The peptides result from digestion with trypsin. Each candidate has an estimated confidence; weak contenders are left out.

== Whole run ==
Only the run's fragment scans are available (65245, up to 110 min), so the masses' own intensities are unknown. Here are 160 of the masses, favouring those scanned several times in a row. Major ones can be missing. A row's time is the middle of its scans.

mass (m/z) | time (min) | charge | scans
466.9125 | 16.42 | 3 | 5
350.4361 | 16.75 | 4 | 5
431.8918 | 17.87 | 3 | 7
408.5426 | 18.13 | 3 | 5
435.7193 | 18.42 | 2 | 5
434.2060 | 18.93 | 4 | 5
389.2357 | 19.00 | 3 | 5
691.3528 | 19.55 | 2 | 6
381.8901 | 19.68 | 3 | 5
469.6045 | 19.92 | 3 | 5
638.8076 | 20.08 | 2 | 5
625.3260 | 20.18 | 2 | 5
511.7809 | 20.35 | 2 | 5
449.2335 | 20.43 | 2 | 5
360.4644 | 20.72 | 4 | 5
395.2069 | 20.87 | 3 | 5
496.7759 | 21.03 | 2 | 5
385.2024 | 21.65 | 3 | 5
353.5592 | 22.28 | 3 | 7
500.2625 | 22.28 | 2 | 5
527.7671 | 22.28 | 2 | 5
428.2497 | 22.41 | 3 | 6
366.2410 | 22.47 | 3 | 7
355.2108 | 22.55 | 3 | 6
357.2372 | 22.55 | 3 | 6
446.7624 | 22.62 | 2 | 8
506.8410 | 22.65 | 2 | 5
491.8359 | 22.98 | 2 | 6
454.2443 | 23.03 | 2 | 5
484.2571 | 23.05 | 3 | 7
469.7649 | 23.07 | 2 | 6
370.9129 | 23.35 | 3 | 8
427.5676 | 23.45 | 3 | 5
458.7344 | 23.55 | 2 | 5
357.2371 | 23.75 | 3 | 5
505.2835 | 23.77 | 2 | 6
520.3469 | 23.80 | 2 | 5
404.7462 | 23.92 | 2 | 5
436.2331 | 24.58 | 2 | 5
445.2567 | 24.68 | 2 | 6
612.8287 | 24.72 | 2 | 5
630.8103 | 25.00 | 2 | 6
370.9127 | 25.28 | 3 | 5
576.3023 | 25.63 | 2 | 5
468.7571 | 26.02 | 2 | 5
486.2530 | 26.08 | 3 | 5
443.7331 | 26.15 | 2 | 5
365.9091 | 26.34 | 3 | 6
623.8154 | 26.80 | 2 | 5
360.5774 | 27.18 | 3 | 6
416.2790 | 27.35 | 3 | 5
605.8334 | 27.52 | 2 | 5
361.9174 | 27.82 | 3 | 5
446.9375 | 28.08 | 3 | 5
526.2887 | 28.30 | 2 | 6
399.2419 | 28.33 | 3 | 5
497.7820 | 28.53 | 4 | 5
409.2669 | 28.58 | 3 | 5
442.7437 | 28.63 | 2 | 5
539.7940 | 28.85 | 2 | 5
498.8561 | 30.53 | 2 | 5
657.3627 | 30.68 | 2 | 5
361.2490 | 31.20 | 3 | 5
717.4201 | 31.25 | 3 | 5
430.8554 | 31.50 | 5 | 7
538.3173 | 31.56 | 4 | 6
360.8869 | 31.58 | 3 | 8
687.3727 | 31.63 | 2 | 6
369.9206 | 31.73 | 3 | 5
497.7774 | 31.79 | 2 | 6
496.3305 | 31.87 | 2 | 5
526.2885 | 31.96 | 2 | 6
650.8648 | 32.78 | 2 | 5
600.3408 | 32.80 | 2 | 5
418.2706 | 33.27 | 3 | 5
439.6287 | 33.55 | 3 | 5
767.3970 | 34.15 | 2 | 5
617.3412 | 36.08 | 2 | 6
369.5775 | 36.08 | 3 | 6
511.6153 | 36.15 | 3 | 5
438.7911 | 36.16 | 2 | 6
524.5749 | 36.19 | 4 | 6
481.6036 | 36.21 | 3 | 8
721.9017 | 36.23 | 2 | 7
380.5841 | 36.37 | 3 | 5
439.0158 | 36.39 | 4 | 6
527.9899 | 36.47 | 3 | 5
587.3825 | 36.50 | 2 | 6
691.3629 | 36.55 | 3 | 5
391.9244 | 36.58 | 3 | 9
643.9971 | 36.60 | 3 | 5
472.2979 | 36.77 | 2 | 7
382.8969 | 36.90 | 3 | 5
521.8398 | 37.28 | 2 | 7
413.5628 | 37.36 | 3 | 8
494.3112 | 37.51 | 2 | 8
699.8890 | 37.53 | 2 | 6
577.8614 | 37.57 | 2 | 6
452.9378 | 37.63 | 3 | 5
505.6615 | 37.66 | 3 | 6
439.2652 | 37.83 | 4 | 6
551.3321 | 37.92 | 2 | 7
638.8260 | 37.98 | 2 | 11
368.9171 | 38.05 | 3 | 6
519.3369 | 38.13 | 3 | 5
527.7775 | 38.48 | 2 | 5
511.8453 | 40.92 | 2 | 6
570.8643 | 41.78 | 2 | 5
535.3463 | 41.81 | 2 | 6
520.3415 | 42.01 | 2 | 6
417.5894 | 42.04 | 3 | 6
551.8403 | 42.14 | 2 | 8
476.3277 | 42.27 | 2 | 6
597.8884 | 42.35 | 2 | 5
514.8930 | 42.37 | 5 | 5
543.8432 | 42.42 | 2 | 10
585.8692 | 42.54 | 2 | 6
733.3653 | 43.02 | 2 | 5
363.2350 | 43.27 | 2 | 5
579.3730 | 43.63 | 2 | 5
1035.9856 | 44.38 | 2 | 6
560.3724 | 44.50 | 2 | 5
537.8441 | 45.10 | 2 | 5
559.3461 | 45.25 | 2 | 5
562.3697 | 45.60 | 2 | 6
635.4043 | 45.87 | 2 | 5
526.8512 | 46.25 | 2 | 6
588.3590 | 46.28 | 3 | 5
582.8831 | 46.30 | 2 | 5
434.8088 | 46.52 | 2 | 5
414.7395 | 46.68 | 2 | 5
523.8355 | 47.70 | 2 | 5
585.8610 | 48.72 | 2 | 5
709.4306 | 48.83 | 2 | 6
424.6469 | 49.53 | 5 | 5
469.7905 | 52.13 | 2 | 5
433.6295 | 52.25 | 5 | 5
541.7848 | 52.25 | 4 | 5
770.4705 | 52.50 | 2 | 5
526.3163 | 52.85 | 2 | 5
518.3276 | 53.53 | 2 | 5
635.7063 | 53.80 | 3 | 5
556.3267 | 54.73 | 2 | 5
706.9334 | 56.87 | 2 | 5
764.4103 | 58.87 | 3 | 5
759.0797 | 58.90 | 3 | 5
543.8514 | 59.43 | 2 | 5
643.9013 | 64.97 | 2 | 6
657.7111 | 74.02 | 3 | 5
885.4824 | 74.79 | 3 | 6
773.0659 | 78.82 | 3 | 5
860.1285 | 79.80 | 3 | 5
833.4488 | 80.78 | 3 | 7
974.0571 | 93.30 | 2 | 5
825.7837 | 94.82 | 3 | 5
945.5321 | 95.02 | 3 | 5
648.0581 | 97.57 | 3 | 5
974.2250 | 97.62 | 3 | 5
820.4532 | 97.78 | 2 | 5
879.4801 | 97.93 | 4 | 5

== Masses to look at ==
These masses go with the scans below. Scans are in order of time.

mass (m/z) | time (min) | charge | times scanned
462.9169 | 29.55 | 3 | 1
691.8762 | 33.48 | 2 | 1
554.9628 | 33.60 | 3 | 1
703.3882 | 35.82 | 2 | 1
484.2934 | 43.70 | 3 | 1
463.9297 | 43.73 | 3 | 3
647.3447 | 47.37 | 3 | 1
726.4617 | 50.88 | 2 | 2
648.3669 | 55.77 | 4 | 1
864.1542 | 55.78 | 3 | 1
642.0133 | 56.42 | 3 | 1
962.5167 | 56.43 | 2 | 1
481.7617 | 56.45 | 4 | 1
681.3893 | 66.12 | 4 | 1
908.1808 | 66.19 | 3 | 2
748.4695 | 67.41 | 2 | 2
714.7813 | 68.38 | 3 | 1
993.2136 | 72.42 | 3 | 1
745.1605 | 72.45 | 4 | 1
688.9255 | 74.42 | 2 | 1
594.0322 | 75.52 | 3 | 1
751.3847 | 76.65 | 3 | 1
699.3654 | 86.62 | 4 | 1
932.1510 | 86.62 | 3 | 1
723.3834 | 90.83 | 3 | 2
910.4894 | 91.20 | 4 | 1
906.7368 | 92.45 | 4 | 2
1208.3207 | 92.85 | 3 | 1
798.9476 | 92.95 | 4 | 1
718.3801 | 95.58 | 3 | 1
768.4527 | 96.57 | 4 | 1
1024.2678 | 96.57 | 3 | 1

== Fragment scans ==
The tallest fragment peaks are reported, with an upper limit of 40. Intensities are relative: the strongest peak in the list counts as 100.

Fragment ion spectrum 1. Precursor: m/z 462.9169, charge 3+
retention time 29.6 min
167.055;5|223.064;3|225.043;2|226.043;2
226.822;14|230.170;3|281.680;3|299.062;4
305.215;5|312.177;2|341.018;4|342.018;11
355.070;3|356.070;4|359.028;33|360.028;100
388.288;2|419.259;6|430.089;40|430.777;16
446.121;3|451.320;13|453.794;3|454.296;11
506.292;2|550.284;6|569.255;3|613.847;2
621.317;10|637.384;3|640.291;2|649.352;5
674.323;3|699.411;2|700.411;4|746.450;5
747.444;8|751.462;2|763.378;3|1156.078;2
Interpretation: [+304.2071]-NSDEGEK[+304.2071] 0.90
Fragment assignments: 281.680 [y2-H2O²⁺] | 305.215 [intact tag] | 419.259 [b1] | 451.320 [y1] | 506.292 [b2] | 621.317 [b3] | 637.384 [y3]

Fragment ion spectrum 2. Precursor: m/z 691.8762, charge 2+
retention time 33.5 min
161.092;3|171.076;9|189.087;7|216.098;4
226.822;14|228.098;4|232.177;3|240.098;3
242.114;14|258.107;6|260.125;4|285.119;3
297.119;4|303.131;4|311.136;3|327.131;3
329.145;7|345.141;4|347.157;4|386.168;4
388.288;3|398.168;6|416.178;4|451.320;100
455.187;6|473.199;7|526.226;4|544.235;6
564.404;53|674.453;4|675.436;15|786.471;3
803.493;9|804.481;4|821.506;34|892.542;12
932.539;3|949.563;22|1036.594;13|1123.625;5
Interpretation: TSASSGAEQIK[+304.2071] 0.99
Fragment assignments: 161.092 [a2] | 171.076 [b2-H2O] | 189.087 [b2] | 216.098 [int(SGA)] | 240.098 [int(EQ-H2O)] | 242.114 [b3-H2O] | 258.107 [int(EQ)] | 260.125 [b3] | 303.131 [int(ASSG)] | 329.145 [b4-H2O] | 345.141 [int(SGAE)] | 347.157 [b4] | 386.168 [int(GAEQ)] | 416.178 [b5-H2O] | 451.320 [y1] | 473.199 [b6-H2O] | 544.235 [b7-H2O] | 564.404 [y2] | 674.453 [y3-H2O] | 675.436 [y3-NH3] | 803.493 [y4-H2O] | 804.481 [y4-NH3] | 821.506 [y4] | 892.542 [y5] | 932.539 [y6-NH3] | 949.563 [y6] | 1036.594 [y7] | 1123.625 [y8]

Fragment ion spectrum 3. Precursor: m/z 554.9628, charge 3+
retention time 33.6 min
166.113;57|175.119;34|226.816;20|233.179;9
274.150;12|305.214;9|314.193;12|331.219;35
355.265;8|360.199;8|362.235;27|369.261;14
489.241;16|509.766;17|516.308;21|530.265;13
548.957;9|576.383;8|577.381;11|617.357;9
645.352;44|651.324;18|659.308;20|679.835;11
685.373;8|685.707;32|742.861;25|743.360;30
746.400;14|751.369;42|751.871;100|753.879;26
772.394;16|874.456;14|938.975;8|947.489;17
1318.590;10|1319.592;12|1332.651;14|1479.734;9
Interpretation: [+304.2071]-GPGETQLETDRR 0.99
Fragment assignments: 166.113 [y2²⁺] | 175.119 [y1] | 274.150 [y4²⁺] | 305.214 [intact tag] | 314.193 [y2-NH3] | 331.219 [y2] | 362.235 [b1] | 509.766 [y8²⁺] | 516.308 [b3] | 530.265 [y4-NH3] | 548.957 [p-H2O³⁺] | 617.357 [a4] | 645.352 [b4] | 651.324 [y11²⁺] | 659.308 [y5-NH3] | 746.400 [b5] | 772.394 [y6-NH3] | 874.456 [b6] | 1332.651 [b10]

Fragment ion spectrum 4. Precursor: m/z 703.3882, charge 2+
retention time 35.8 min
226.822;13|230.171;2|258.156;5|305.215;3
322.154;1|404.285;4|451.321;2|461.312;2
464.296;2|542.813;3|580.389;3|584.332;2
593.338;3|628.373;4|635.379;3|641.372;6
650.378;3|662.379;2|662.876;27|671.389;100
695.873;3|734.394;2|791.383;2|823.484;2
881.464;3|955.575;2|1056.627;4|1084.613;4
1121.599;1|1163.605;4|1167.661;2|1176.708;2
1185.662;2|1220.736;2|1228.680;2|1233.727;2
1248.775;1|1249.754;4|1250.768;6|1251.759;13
Interpretation: [+304.2071]-RFPLHEM[+15.9949]R 0.90
Fragment assignments: 258.156 [y2-CH4SO] | 305.215 [intact tag] | 322.154 [y2] | 461.312 [b1] | 542.813 [b6²⁺] | 580.389 [a2] | 671.389 [p-CH4SO²⁺] | 734.394 [y6-CH4SO] | 881.464 [y7-CH4SO] | 955.575 [b5] | 1056.627 [a6] | 1084.613 [b6]

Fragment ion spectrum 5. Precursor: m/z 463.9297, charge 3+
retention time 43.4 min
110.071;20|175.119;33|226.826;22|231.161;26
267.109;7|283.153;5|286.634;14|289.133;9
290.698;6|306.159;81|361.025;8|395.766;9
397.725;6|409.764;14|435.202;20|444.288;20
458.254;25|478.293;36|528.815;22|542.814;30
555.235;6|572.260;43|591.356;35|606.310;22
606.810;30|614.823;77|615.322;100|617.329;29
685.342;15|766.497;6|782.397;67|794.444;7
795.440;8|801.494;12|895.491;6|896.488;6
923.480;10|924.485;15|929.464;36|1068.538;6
Interpretation: [+304.2071]-RFPLHEMR 0.99
Fragment assignments: 110.071 [Imm-H] | 175.119 [y1] | 231.161 [b1²⁺] | 267.109 [int(HE)] | 286.634 [y4²⁺] | 289.133 [y2-NH3] | 306.159 [y2] | 409.764 [b4²⁺] | 435.202 [y3] | 458.254 [p-NH3³⁺] | 478.293 [b5²⁺] | 542.814 [b6²⁺] | 555.235 [y4-NH3] | 572.260 [y4] | 591.356 [b2-NH3] | 685.342 [y5] | 782.397 [y6] | 801.494 [b4-NH3] | 929.464 [y7]

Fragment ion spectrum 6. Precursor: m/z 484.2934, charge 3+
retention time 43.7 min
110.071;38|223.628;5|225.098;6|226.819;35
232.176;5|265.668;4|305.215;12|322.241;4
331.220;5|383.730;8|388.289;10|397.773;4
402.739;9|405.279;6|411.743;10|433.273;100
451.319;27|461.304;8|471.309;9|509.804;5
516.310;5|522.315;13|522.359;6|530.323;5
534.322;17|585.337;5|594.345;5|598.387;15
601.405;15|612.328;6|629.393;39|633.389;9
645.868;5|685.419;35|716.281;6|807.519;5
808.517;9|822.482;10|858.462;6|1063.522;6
Interpretation: [+304.2071]-QPVHSFK[+304.2071] 0.99
Fragment assignments: 110.071 [Imm-H] | 225.098 [int(HS)] | 305.215 [intact tag] | 383.730 [b4²⁺] | 402.739 [y4-H2O²⁺] | 405.279 [a1] | 411.743 [y4²⁺] | 433.273 [b1] | 451.319 [y1] | 509.804 [y6²⁺] | 530.323 [b2] | 598.387 [y2] | 629.393 [b3] | 685.419 [y3] | 822.482 [y4]

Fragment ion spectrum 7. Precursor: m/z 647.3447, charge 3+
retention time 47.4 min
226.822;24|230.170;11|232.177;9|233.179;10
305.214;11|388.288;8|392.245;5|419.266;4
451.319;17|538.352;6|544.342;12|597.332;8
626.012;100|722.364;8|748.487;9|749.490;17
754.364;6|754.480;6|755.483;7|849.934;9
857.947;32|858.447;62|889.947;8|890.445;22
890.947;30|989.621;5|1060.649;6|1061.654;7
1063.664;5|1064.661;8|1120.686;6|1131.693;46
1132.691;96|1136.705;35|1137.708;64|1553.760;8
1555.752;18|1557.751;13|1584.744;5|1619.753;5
Interpretation: [+304.2071]-STC[+57.0215]TGVEM[+15.9949]FRK[+304.2071] 0.90
Fragment assignments: 305.214 [intact tag] | 392.245 [b1] | 451.319 [y1] | 626.012 [p-CH4SO³⁺] | 754.364 [b4] | 754.480 [y3]

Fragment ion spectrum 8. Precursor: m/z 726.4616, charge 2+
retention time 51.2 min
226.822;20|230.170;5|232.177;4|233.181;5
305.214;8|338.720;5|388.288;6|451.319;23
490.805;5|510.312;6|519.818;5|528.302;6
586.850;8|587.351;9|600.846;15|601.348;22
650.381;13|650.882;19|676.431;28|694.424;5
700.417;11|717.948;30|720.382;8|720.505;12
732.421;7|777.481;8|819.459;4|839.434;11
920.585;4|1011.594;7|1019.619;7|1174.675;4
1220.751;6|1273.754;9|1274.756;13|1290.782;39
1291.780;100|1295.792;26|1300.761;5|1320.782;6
Interpretation: [+304.2071]-NIAELRK[+304.2071] 0.90
Fragment assignments: 305.214 [intact tag] | 451.319 [y1] | 717.948 [p-NH3²⁺] | 720.505 [y3] | 732.421 [b4] | 920.585 [y5]

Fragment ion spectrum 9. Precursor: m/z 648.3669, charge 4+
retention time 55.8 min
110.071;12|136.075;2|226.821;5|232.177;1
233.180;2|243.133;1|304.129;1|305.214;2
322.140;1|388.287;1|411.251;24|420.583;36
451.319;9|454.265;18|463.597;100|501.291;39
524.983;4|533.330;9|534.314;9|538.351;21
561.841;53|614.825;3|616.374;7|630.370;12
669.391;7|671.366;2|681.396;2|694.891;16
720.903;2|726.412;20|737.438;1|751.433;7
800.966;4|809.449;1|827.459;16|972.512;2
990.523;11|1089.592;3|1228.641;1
Interpretation: [+304.2071]-AK[+304.2071]DAAGHELVYTGMSK[+304.2071] 0.99
Fragment assignments: 110.071 [Imm-H] | 136.075 [Imm-Y] | 243.133 [int(EL)] | 304.129 [int(YTG-H2O)] | 305.214 [intact tag] | 322.140 [int(YTG)] | 420.583 [b7³⁺] | 451.319 [y1] | 463.597 [b8³⁺] | 501.291 [b9³⁺] | 533.330 [b5²⁺] | 534.314 [b10³⁺] | 538.351 [y2] | 561.841 [b6²⁺] | 630.370 [b7²⁺] | 669.391 [y3] | 694.891 [b8²⁺] | 726.412 [y4] | 751.433 [b9²⁺] | 800.966 [b10²⁺] | 809.449 [y5-H2O] | 827.459 [y5] | 972.512 [y6-H2O] | 990.523 [y6] | 1089.592 [y7]

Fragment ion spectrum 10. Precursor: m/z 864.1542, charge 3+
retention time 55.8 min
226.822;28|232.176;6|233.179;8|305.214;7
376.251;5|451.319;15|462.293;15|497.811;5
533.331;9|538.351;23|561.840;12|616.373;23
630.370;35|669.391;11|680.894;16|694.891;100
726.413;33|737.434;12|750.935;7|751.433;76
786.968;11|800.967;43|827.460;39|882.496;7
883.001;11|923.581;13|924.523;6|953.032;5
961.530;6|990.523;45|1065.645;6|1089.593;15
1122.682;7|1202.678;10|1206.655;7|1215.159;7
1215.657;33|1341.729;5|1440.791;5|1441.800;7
Same neutral mass as scan 9, at another charge and at about the same time. Shared peaks include that scan's b10²⁺, y1, y2, y3, y4, y5, y6 and y7.
Interpretation: [+304.2071]-AK[+304.2071]DAAGHELVYTGMSK[+304.2071] 0.99
Fragment assignments: 305.214 [intact tag] | 376.251 [b1] | 451.319 [y1] | 462.293 [b3²⁺] | 497.811 [b4²⁺] | 533.331 [b5²⁺] | 538.351 [y2] | 561.840 [b6²⁺] | 630.370 [b7²⁺] | 669.391 [y3] | 694.891 [b8²⁺] | 726.413 [y4] | 751.433 [b9²⁺] | 800.967 [b10²⁺] | 827.460 [y5] | 882.496 [b11²⁺] | 883.001 [b11²⁺ 13C] | 923.581 [b3] | 961.530 [b13²⁺] | 990.523 [y6] | 1065.645 [b5] | 1089.593 [y7] | 1122.682 [b6] | 1202.678 [y8]

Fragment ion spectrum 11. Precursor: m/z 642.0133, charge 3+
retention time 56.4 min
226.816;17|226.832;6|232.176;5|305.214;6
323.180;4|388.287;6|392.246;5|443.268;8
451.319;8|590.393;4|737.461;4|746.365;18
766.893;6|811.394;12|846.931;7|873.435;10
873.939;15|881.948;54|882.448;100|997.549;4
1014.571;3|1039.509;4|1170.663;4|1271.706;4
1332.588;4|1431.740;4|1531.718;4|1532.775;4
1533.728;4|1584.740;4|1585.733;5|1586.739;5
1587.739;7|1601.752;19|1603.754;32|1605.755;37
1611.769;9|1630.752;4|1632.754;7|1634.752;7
Interpretation: [+304.2071]-STC[+57.0215]TGVEMFRK[+304.2071] 0.99
Fragment assignments: 305.214 [intact tag] | 392.246 [b1] | 443.268 [y4²⁺] | 451.319 [y1] | 590.393 [y2-NH3] | 737.461 [y3-NH3] | 766.893 [y10²⁺] | 811.394 [b5] | 997.549 [y5-NH3] | 1014.571 [y5] | 1039.509 [b7] | 1170.663 [y7] | 1271.706 [y8] | 1431.740 [y9] | 1532.775 [y10]

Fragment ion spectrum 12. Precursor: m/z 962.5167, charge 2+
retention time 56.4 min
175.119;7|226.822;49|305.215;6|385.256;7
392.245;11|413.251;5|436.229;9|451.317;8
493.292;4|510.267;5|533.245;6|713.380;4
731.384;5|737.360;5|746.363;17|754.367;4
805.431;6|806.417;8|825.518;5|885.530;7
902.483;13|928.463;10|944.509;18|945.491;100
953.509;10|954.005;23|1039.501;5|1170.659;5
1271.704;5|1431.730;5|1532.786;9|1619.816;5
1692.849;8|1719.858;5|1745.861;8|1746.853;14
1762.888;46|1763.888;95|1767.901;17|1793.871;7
The same neutral mass as scan 11, in a different charge state and at about the same time. Shared peaks include that scan's b1, b7, y1, y7, y8, y9 and y10.
Interpretation: [+304.2071]-STC[+57.0215]TGVEMFRK[+304.2071] 0.99
Fragment assignments: 305.215 [intact tag] | 392.245 [b1] | 451.317 [y1] | 493.292 [b2] | 737.360 [b10²⁺] | 754.367 [b4] | 885.530 [y4] | 953.509 [p-H2O²⁺] | 954.005 [p-NH3²⁺] | 1039.501 [b7] | 1170.659 [y7] | 1271.704 [y8] | 1431.730 [y9] | 1532.786 [y10]

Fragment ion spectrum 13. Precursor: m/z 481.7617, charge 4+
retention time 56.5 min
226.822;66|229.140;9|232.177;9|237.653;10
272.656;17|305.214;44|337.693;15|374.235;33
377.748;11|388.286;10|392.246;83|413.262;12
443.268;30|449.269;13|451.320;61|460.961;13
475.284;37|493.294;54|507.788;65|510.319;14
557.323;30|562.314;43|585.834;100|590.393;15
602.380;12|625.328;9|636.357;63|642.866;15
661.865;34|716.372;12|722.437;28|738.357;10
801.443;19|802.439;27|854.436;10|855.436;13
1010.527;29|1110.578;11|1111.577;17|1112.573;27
Same neutral mass as scan 11, at another charge and at about the same time. Recurring here: scan 11's b1, y1 and y4²⁺.
Interpretation: [+304.2071]-STC[+57.0215]TGVEMFRK[+304.2071] 0.99
Fragment assignments: 305.214 [intact tag] | 377.748 [y3²⁺] | 392.246 [b1] | 443.268 [y4²⁺] | 451.320 [y1] | 475.284 [b2-H2O] | 493.294 [b2] | 507.788 [y5²⁺] | 557.323 [y6²⁺] | 585.834 [y7²⁺] | 590.393 [y2-NH3] | 625.328 [a3] | 636.357 [y8²⁺] | 716.372 [y9²⁺]

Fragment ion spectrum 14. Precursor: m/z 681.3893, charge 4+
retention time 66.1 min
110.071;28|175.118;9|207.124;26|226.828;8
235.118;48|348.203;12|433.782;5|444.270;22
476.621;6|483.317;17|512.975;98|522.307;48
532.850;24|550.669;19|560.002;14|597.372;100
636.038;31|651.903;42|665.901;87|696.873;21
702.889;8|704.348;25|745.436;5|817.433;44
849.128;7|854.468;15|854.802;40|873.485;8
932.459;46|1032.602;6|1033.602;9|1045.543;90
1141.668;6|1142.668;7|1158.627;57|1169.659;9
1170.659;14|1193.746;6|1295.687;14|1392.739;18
Interpretation: [+304.2071]-EK[+304.2071]VVEHPHILDIAQQAMR 0.98
Fragment assignments: 110.071 [Imm-H] | 175.118 [y1] | 207.124 [int(HP-CO)] | 235.118 [int(HP)] | 348.203 [int(PHI)] | 433.782 [b2²⁺] | 444.270 [b6³⁺] | 476.621 [b7³⁺] | 483.317 [b3²⁺] | 522.307 [b8³⁺] | 532.850 [b4²⁺] | 560.002 [b9³⁺] | 597.372 [b5²⁺] | 636.038 [b11³⁺] | 665.901 [b6²⁺] | 696.873 [y12²⁺] | 704.348 [y6] | 817.433 [y7] | 932.459 [y8] | 1045.543 [y9] | 1158.627 [y10] | 1193.746 [b5] | 1295.687 [y11] | 1392.739 [y12]

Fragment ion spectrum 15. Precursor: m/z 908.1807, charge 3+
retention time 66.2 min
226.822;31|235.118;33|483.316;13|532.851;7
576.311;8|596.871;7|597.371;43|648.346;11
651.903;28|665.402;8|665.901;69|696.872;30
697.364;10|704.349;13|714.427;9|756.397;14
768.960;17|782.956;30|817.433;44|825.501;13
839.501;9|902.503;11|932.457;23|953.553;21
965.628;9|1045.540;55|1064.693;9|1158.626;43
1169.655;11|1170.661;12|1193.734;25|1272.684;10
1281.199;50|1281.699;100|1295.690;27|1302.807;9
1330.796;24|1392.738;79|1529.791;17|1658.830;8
The same neutral mass as scan 14, at another charge and at about the same time. Recurring here: that scan's y6, y7, y8, y9, y10, y11, y12 and y12²⁺.
Interpretation: [+304.2071]-EK[+304.2071]VVEHPHILDIAQQAMR 0.99
Fragment assignments: 235.118 [int(HP)] | 483.316 [b3²⁺] | 532.851 [b4²⁺] | 576.311 [int(PHILD)] | 597.371 [b5²⁺] | 648.346 [y11²⁺] | 665.901 [b6²⁺] | 696.872 [y12²⁺] | 704.349 [y6] | 714.427 [b7²⁺] | 756.397 [y13-H2O²⁺] | 782.956 [b8²⁺] | 817.433 [y7] | 839.501 [b9²⁺] | 902.503 [p-NH3³⁺] | 932.457 [y8] | 953.553 [b11²⁺] | 965.628 [b3] | 1045.540 [y9] | 1064.693 [b4] | 1158.626 [y10] | 1193.734 [b5] | 1295.690 [y11] | 1302.807 [a6] | 1330.796 [b6] | 1392.738 [y12] | 1529.791 [y13] | 1658.830 [y14]

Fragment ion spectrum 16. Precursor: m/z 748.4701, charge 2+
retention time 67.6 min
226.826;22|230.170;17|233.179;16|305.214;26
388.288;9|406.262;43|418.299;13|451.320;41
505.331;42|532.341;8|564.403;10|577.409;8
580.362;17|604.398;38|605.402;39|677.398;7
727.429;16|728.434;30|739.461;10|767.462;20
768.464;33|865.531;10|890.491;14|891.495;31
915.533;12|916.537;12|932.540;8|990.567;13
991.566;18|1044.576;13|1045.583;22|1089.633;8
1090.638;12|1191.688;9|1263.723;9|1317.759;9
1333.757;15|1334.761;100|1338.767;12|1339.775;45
Interpretation: [+304.2071]-INVATELK[+304.2071] 0.90
Fragment assignments: 305.214 [intact tag] | 418.299 [b1] | 451.320 [y1] | 532.341 [b2] | 564.403 [y2] | 739.461 [p-H2O²⁺] | 865.531 [y5] | 932.540 [b6]
Likely also present: [+304.2071]-TVVYFEK[+304.2071] (2+), giving 505.331 [b2] | 580.362 [y2] | 604.398 [b3] | 727.429 [y3] | 767.462 [b4] | 890.491 [y4]

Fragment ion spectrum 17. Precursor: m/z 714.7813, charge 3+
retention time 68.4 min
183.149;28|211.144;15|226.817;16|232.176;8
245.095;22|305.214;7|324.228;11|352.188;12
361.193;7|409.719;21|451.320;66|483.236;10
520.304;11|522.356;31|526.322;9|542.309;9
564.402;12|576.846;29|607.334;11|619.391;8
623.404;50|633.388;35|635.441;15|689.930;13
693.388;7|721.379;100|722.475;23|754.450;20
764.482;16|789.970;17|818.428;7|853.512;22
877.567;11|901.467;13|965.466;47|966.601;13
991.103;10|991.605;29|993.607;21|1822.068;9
Interpretation: [+304.2071]-EK[+304.2071]NATLIEAIK[+304.2071] 0.99
Fragment assignments: 305.214 [intact tag] | 451.320 [y1] | 526.322 [b4²⁺] | 564.402 [y2] | 576.846 [b5²⁺] | 633.388 [b6²⁺] | 635.441 [y3] | 689.930 [b7²⁺] | 754.450 [b8²⁺] | 764.482 [y4] | 789.970 [b9²⁺] | 877.567 [y5]
Likely also present: [+304.2071]-SQSNPM[+15.9949]PIIMVTAK[+304.2071] (3+), giving 520.304 [b2] | 522.356 [y2] | 607.334 [b3] | 623.404 [y3] | 721.379 [b4] | 722.475 [y4] | 818.428 [b5] | 853.512 [y5] | 965.466 [b6] | 966.601 [y6]

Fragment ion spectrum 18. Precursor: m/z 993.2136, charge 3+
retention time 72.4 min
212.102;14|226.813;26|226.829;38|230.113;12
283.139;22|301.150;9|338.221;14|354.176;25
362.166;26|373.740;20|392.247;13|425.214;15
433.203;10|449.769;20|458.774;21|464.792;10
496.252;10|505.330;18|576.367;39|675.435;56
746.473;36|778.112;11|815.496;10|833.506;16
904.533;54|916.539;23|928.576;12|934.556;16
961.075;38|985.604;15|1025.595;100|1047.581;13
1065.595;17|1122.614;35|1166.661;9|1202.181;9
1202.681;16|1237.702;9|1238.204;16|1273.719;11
Interpretation: [+304.2071]-SIAVASTMGPGVK[+304.2071]IEPNAAAAATGAN 0.99
Fragment assignments: 212.102 [int(PN)] | 230.113 [int(ATG)] | 283.139 [int(PNA)] | 301.150 [int(AATG)] | 354.176 [int(PNAA)] | 362.166 [y4] | 392.247 [b1] | 425.214 [int(PNAAA)] | 433.203 [y5] | 496.252 [int(PNAAAA)] | 505.330 [b2] | 576.367 [b3] | 675.435 [b4] | 746.473 [b5] | 815.496 [b6-H2O] | 833.506 [b6] | 904.533 [b13²⁺] | 916.539 [b7-H2O] | 928.576 [int(PGVK[+304.2071]IE)] | 934.556 [b7] | 961.075 [b14²⁺] | 1025.595 [b15²⁺] | 1047.581 [b8-H2O] | 1065.595 [b8] | 1122.614 [b9] | 1166.661 [b18²⁺] | 1202.181 [b19²⁺] | 1202.681 [b19²⁺ 13C] | 1237.702 [b20²⁺] | 1238.204 [b20²⁺ 13C]

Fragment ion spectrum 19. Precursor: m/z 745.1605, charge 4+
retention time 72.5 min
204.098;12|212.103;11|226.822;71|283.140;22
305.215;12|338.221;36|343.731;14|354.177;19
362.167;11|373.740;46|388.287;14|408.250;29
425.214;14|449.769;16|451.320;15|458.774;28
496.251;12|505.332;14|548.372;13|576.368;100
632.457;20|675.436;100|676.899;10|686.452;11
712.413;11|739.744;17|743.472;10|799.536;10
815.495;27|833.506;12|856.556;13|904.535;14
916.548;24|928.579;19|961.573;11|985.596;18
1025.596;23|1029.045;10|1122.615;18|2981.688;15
Same neutral mass as scan 18, in a different charge state and at about the same time. Shared peaks include that scan's b2, b3, b4, b6, b9, b13²⁺, b15²⁺ and y4.
Interpretation: [+304.2071]-SIAVASTMGPGVK[+304.2071]IEPNAAAAATGAN 0.90
Fragment assignments: 204.098 [y2] | 212.103 [int(PN)] | 283.140 [int(PNA)] | 305.215 [intact tag] | 354.177 [int(PNAA)] | 362.167 [y4] | 425.214 [int(PNAAA)] | 496.251 [int(PNAAAA)] | 505.332 [b2] | 548.372 [a3] | 576.368 [b3] | 675.436 [b4] | 686.452 [int(PGVK[+304.2071])] | 799.536 [int(PGVK[+304.2071]I)] | 815.495 [b6-H2O] | 833.506 [b6] | 904.535 [b13²⁺] | 916.548 [b7-H2O] | 928.579 [int(PGVK[+304.2071]IE)] | 1025.596 [b15²⁺] | 1122.615 [b9]

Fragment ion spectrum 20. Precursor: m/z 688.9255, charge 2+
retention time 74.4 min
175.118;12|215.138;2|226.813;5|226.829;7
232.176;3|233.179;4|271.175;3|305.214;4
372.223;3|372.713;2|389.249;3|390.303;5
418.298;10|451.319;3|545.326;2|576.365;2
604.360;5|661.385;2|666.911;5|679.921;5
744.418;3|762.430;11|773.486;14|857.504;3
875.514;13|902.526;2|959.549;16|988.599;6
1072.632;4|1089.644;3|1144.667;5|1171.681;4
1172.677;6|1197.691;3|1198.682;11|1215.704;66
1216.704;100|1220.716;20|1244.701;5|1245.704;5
Interpretation: [+304.2071]-LGEGTLITLR 0.99
Fragment assignments: 175.118 [y1] | 271.175 [y2-NH3] | 305.214 [intact tag] | 372.223 [y3-NH3] | 389.249 [y3] | 390.303 [a1] | 418.298 [b1] | 576.365 [a3] | 604.360 [b3] | 661.385 [b4] | 679.921 [p-H2O²⁺] | 744.418 [b5-H2O] | 762.430 [b5] | 773.486 [y7] | 857.504 [b6-H2O] | 875.514 [b6] | 902.526 [y8] | 959.549 [y9] | 988.599 [b7] | 1089.644 [b8]

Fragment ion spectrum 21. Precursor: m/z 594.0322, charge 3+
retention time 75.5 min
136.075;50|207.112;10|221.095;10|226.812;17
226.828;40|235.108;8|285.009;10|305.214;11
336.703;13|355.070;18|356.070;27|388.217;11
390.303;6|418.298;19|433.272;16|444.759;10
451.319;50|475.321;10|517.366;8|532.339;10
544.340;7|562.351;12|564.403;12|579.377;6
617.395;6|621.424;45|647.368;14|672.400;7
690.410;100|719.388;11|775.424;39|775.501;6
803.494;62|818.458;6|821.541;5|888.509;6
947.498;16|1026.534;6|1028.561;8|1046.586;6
Interpretation: [+304.2071]-QVDQLASLGIK[+304.2071] 0.99
Fragment assignments: 305.214 [intact tag] | 433.272 [b1] | 451.319 [y1] | 532.339 [b2] | 564.403 [y2] | 621.424 [y3] | 647.368 [b3] | 775.424 [b4] | 821.541 [y5] | 888.509 [b5] | 1028.561 [b7-H2O] | 1046.586 [b7]

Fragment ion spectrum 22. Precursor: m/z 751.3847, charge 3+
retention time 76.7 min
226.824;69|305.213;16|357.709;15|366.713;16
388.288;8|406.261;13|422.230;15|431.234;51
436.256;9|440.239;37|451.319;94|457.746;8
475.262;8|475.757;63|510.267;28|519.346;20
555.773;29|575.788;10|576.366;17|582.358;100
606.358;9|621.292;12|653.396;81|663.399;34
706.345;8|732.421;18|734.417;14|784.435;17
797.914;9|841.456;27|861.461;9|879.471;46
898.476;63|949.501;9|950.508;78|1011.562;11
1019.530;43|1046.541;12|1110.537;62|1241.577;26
Interpretation: [+304.2071]-TIGSSEAC[+57.0215]MLGGMAMK[+304.2071] 0.99
Fragment assignments: 305.213 [intact tag] | 406.261 [b1] | 451.319 [y1] | 519.346 [b2] | 576.366 [b3] | 582.358 [y2] | 653.396 [y3] | 663.399 [b4] | 732.421 [b5-H2O] | 784.435 [y4] | 841.456 [y5] | 861.461 [b6-H2O] | 879.471 [b6] | 898.476 [y6] | 950.508 [b7] | 1011.562 [y7] | 1110.537 [b8] | 1241.577 [b9]

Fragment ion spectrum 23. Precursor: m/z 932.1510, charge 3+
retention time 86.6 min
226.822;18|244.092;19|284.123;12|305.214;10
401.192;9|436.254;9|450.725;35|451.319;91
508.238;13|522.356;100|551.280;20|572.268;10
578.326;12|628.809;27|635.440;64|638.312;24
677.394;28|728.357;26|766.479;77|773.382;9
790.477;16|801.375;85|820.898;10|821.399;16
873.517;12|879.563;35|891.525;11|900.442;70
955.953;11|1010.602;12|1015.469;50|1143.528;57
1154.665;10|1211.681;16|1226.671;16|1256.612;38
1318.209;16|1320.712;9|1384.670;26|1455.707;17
Interpretation: [+304.2071]-MDSYVDQLQAQGGSMIMLAK[+304.2071] 0.99
Fragment assignments: 244.092 [int(DQ)] | 305.214 [intact tag] | 436.254 [b1] | 451.319 [y1] | 522.356 [y2] | 551.280 [b2] | 635.440 [y3] | 638.312 [b3] | 766.479 [y4] | 773.382 [a4] | 801.375 [b4] | 879.563 [y5] | 900.442 [b5] | 1010.602 [y6] | 1015.469 [b6] | 1143.528 [b7] | 1154.665 [y8] | 1211.681 [y9] | 1256.612 [b8] | 1384.670 [b9] | 1455.707 [b10]

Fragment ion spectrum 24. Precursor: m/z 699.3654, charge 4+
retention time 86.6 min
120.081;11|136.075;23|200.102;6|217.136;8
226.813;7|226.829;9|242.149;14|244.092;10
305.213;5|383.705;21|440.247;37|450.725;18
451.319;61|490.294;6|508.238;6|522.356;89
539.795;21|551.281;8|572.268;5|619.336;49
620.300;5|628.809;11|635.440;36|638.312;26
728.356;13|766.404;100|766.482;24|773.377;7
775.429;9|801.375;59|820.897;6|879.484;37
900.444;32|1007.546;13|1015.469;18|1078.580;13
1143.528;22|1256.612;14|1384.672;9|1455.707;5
The same neutral mass as scan 23, in a different charge state and at about the same time. Recurring here: scan 23's b7, b8, b9, b10, y1, y2, y3 and y4.
Interpretation: [+304.2071]-MDSYVDQLQAQGGSMIMLAK[+304.2071] 0.99
Fragment assignments: 136.075 [Imm-Y] | 200.102 [int(QA)] | 242.149 [int(QL)] | 244.092 [int(DQ)] | 305.213 [intact tag] | 451.319 [y1] | 522.356 [y2] | 551.281 [b2] | 620.300 [b3-H2O] | 635.440 [y3] | 638.312 [b3] | 766.482 [y4] | 773.377 [a4] | 801.375 [b4] | 900.444 [b5] | 1015.469 [b6] | 1143.528 [b7] | 1256.612 [b8] | 1384.672 [b9] | 1455.707 [b10]

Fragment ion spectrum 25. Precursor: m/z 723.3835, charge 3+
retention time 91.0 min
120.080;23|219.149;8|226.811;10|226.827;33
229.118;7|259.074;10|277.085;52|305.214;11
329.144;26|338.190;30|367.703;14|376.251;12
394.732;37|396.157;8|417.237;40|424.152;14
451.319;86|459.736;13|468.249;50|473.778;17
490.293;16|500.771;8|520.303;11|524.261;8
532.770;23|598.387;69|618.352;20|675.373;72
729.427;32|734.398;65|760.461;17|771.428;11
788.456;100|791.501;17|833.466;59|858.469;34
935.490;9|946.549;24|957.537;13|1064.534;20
Interpretation: [+304.2071]-ANQGIM[+15.9949]EFVEMFK[+304.2071] 0.99
Fragment assignments: 120.080 [Imm-F] | 229.118 [int(VE)] | 259.074 [int(M[+15.9949]E-H2O)] | 277.085 [int(M[+15.9949]E)] | 305.214 [intact tag] | 376.251 [b1] | 424.152 [int(M[+15.9949]EF)] | 451.319 [y1] | 490.293 [b2] | 598.387 [y2] | 618.352 [b3] | 675.373 [b4] | 729.427 [y3] | 760.461 [a5] | 771.428 [b5-NH3] | 788.456 [b5] | 858.469 [y4] | 935.490 [b6] | 957.537 [y5] | 1064.534 [b7]

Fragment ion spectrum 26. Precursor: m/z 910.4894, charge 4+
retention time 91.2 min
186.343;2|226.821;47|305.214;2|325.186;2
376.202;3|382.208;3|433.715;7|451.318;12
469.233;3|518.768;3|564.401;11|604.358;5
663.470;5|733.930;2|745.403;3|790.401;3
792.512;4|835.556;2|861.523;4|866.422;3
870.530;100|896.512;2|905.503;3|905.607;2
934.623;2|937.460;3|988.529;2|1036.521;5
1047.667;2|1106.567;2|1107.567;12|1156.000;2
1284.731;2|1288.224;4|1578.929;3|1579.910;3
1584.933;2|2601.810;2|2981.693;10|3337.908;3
Interpretation: [+304.2071]-AEVM[+15.9949]DAVAPGGLGGTYAGNPIAC[+57.0215]VAALEVLK[+304.2071] 0.90
Fragment assignments: 305.214 [intact tag] | 325.186 [int(NPI)] | 382.208 [int(GNPI)] | 451.318 [y1] | 564.401 [y2] | 604.358 [b3] | 663.470 [y3] | 792.512 [y4] | 866.422 [b5] | 937.460 [b6] | 1036.521 [b7] | 1047.667 [y7] | 1107.567 [b8]

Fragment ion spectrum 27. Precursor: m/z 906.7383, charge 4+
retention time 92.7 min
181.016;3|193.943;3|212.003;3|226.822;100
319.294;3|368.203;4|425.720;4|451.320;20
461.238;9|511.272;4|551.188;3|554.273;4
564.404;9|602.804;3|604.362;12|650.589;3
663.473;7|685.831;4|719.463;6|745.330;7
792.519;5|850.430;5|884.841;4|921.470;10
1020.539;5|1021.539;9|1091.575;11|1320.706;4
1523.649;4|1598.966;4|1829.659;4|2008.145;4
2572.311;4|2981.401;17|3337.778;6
Compared with scan 26, the neutral mass is about 15.00 Da lighter. Shared peaks include that scan's b3, y1, y2, y3 and y4.
Interpretation: [+304.2071]-AEVMDAVAPGGLGGTYAGN[+0.9840]PIAC[+57.0215]VAALEVLK[+304.2071] 0.85 / other 0.15
Fragment assignments: 451.320 [y1] | 564.404 [y2] | 604.362 [b3] | 663.473 [y3] | 792.519 [y4] | 850.430 [b5] | 921.470 [b6] | 1020.539 [b7] | 1091.575 [b8]

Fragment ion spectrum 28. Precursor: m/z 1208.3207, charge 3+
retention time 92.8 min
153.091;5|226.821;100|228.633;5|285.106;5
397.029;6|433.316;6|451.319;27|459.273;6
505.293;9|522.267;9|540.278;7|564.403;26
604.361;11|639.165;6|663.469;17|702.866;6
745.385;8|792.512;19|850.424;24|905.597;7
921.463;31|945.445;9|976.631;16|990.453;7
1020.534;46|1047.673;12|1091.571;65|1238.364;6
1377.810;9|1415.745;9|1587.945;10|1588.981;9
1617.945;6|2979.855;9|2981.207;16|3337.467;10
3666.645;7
Against scan 27, the neutral mass is about 0.98 Da lighter. Shared peaks include that scan's b5, b6, b7, b8, y1, y2, y3 and y4.
Interpretation: [+304.2071]-AEVMDAVAPGGLGGTYAGNPIAC[+57.0215]VAALEVLK[+304.2071] 0.99
Fragment assignments: 451.319 [y1] | 505.293 [b2] | 564.403 [y2] | 604.361 [b3] | 663.469 [y3] | 792.512 [y4] | 850.424 [b5] | 905.597 [y5] | 921.463 [b6] | 976.631 [y6] | 1020.534 [b7] | 1047.673 [y7] | 1091.571 [b8] | 1377.810 [y10] | 1415.745 [b12] | 1587.945 [y12]

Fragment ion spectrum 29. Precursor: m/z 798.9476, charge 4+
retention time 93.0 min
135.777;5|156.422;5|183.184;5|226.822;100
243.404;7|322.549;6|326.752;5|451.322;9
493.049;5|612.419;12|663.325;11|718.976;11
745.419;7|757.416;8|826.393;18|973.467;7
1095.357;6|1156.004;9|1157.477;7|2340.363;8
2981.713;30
Interpretation: [+304.2071]-ENDYFQDLAQDINVVLQK[+304.2071]K[+304.2071] 0.90
Fragment assignments: 451.322 [y1] | 612.419 [y5²⁺] | 663.325 [b3] | 718.976 [y7²⁺] | 826.393 [b4] | 973.467 [b5]

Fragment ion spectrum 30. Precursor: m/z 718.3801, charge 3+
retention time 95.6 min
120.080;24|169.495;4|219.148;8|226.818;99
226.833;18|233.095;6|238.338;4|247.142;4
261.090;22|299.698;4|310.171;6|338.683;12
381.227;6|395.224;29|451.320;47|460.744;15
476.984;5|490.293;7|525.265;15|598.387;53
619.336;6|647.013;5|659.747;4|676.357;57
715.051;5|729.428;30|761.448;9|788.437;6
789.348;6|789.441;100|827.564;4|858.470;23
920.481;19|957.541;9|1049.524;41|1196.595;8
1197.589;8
Relative to scan 25, the neutral mass is about 15.01 Da lighter. Shared peaks include scan 25's b2, y1, y2, y3, y4 and y5. Moved by the same mass: scan 25's b6 to 920.481, b7 to 1049.524.
Interpretation: [+304.2071]-ANQ[+0.9840]GIMEFVEMFK[+304.2071] 0.90 / [+304.2071]-AN[+0.9840]QGIMEFVEMFK[+304.2071] 0.05
Fragment assignments (best match): 120.080 [Imm-F] | 219.148 [int(FV-CO)] | 233.095 [int(ME-CO)] | 247.142 [int(FV)] | 261.090 [int(ME)] | 299.698 [y2²⁺] | 451.320 [y1] | 490.293 [b2] | 598.387 [y2] | 619.336 [b3] | 676.357 [b4] | 729.428 [y3] | 761.448 [a5] | 789.441 [b5] | 858.470 [y4] | 920.481 [b6] | 957.541 [y5] | 1049.524 [b7] | 1196.595 [b8] | 1197.589 [b8 13C]

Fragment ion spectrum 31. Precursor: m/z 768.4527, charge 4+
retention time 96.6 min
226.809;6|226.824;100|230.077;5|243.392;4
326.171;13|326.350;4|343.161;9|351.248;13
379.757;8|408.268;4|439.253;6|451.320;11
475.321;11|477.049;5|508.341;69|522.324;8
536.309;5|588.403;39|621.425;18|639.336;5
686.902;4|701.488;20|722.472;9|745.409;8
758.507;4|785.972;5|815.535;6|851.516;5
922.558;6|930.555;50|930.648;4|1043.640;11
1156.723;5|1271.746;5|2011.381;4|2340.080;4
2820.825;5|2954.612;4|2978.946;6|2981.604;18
Interpretation: [+304.2071]-AVLLGGDILDTQPLPVELAETLGK[+304.2071] 0.99
Fragment assignments: 230.077 [int(GGD)] | 326.171 [int(PVE)] | 343.161 [int(LGGD)] | 439.253 [int(LPVE)] | 451.320 [y1] | 475.321 [b2] | 508.341 [y2] | 536.309 [int(PLPVE)] | 588.403 [b3] | 621.425 [y3] | 639.336 [int(PVELAE)] | 701.488 [b4] | 722.472 [y4] | 758.507 [b5] | 785.972 [y12²⁺] | 815.535 [b6] | 851.516 [y5] | 922.558 [y6] | 930.555 [b7] | 1043.640 [b8] | 1156.723 [b9] | 1271.746 [b10]

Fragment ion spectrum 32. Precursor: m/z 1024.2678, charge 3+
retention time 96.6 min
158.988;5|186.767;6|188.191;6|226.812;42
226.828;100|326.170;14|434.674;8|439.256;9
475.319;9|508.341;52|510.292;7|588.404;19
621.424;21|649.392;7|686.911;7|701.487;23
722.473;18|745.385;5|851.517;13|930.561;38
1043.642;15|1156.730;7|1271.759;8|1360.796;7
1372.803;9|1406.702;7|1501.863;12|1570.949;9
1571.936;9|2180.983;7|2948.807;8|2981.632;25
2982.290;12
The same neutral mass as scan 31, at another charge and at about the same time. Shared peaks include scan 31's b7, b8, b9, b10, y2, y3, y4 and y5.
Interpretation: [+304.2071]-AVLLGGDILDTQPLPVELAETLGK[+304.2071] 0.99
Fragment assignments: 326.170 [int(PVE)] | 439.256 [int(LPVE)] | 475.319 [b2] | 508.341 [y2] | 510.292 [int(PVELA)] | 588.404 [b3] | 621.424 [y3] | 649.392 [int(PLPVEL)] | 701.487 [b4] | 722.473 [y4] | 851.517 [y5] | 930.561 [b7] | 1043.642 [b8] | 1156.730 [b9] | 1271.759 [b10] | 1360.796 [y10] | 1372.803 [b11] | 1570.949 [y12]

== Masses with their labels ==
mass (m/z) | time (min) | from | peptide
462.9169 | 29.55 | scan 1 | [+304.2071]-NSDEGEK[+304.2071]
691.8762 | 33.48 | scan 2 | TSASSGAEQIK[+304.2071]
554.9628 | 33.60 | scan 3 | [+304.2071]-GPGETQLETDRR
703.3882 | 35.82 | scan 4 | [+304.2071]-RFPLHEM[+15.9949]R
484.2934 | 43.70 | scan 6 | [+304.2071]-QPVHSFK[+304.2071]
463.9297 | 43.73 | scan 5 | [+304.2071]-RFPLHEMR
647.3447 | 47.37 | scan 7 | [+304.2071]-STC[+57.0215]TGVEM[+15.9949]FRK[+304.2071]
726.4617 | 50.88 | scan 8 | [+304.2071]-NIAELRK[+304.2071]
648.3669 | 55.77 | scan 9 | [+304.2071]-AK[+304.2071]DAAGHELVYTGMSK[+304.2071]
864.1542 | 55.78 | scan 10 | [+304.2071]-AK[+304.2071]DAAGHELVYTGMSK[+304.2071]
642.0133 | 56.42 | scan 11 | [+304.2071]-STC[+57.0215]TGVEMFRK[+304.2071]
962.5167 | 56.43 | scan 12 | [+304.2071]-STC[+57.0215]TGVEMFRK[+304.2071]
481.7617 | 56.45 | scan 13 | [+304.2071]-STC[+57.0215]TGVEMFRK[+304.2071]
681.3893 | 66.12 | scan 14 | [+304.2071]-EK[+304.2071]VVEHPHILDIAQQAMR
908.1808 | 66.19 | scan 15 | [+304.2071]-EK[+304.2071]VVEHPHILDIAQQAMR
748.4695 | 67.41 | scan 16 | [+304.2071]-INVATELK[+304.2071]
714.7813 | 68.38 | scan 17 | [+304.2071]-EK[+304.2071]NATLIEAIK[+304.2071]
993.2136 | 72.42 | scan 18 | [+304.2071]-SIAVASTMGPGVK[+304.2071]IEPNAAAAATGAN
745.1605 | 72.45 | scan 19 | [+304.2071]-SIAVASTMGPGVK[+304.2071]IEPNAAAAATGAN
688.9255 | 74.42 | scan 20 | [+304.2071]-LGEGTLITLR
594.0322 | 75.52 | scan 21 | [+304.2071]-QVDQLASLGIK[+304.2071]
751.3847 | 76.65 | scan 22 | [+304.2071]-TIGSSEAC[+57.0215]MLGGMAMK[+304.2071]
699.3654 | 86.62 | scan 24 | [+304.2071]-MDSYVDQLQAQGGSMIMLAK[+304.2071]
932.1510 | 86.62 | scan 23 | [+304.2071]-MDSYVDQLQAQGGSMIMLAK[+304.2071]
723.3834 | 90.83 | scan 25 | [+304.2071]-ANQGIM[+15.9949]EFVEMFK[+304.2071]
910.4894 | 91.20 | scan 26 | [+304.2071]-AEVM[+15.9949]DAVAPGGLGGTYAGNPIAC[+57.0215]VAALEVLK[+304.2071]
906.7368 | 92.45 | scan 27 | [+304.2071]-AEVMDAVAPGGLGGTYAGN[+0.9840]PIAC[+57.0215]VAALEVLK[+304.2071]
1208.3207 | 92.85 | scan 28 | [+304.2071]-AEVMDAVAPGGLGGTYAGNPIAC[+57.0215]VAALEVLK[+304.2071]
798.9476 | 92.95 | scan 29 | [+304.2071]-ENDYFQDLAQDINVVLQK[+304.2071]K[+304.2071]
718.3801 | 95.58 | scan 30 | [+304.2071]-ANQ[+0.9840]GIMEFVEMFK[+304.2071] (site uncertain)
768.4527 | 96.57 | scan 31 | [+304.2071]-AVLLGGDILDTQPLPVELAETLGK[+304.2071]
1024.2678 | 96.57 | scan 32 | [+304.2071]-AVLLGGDILDTQPLPVELAETLGK[+304.2071]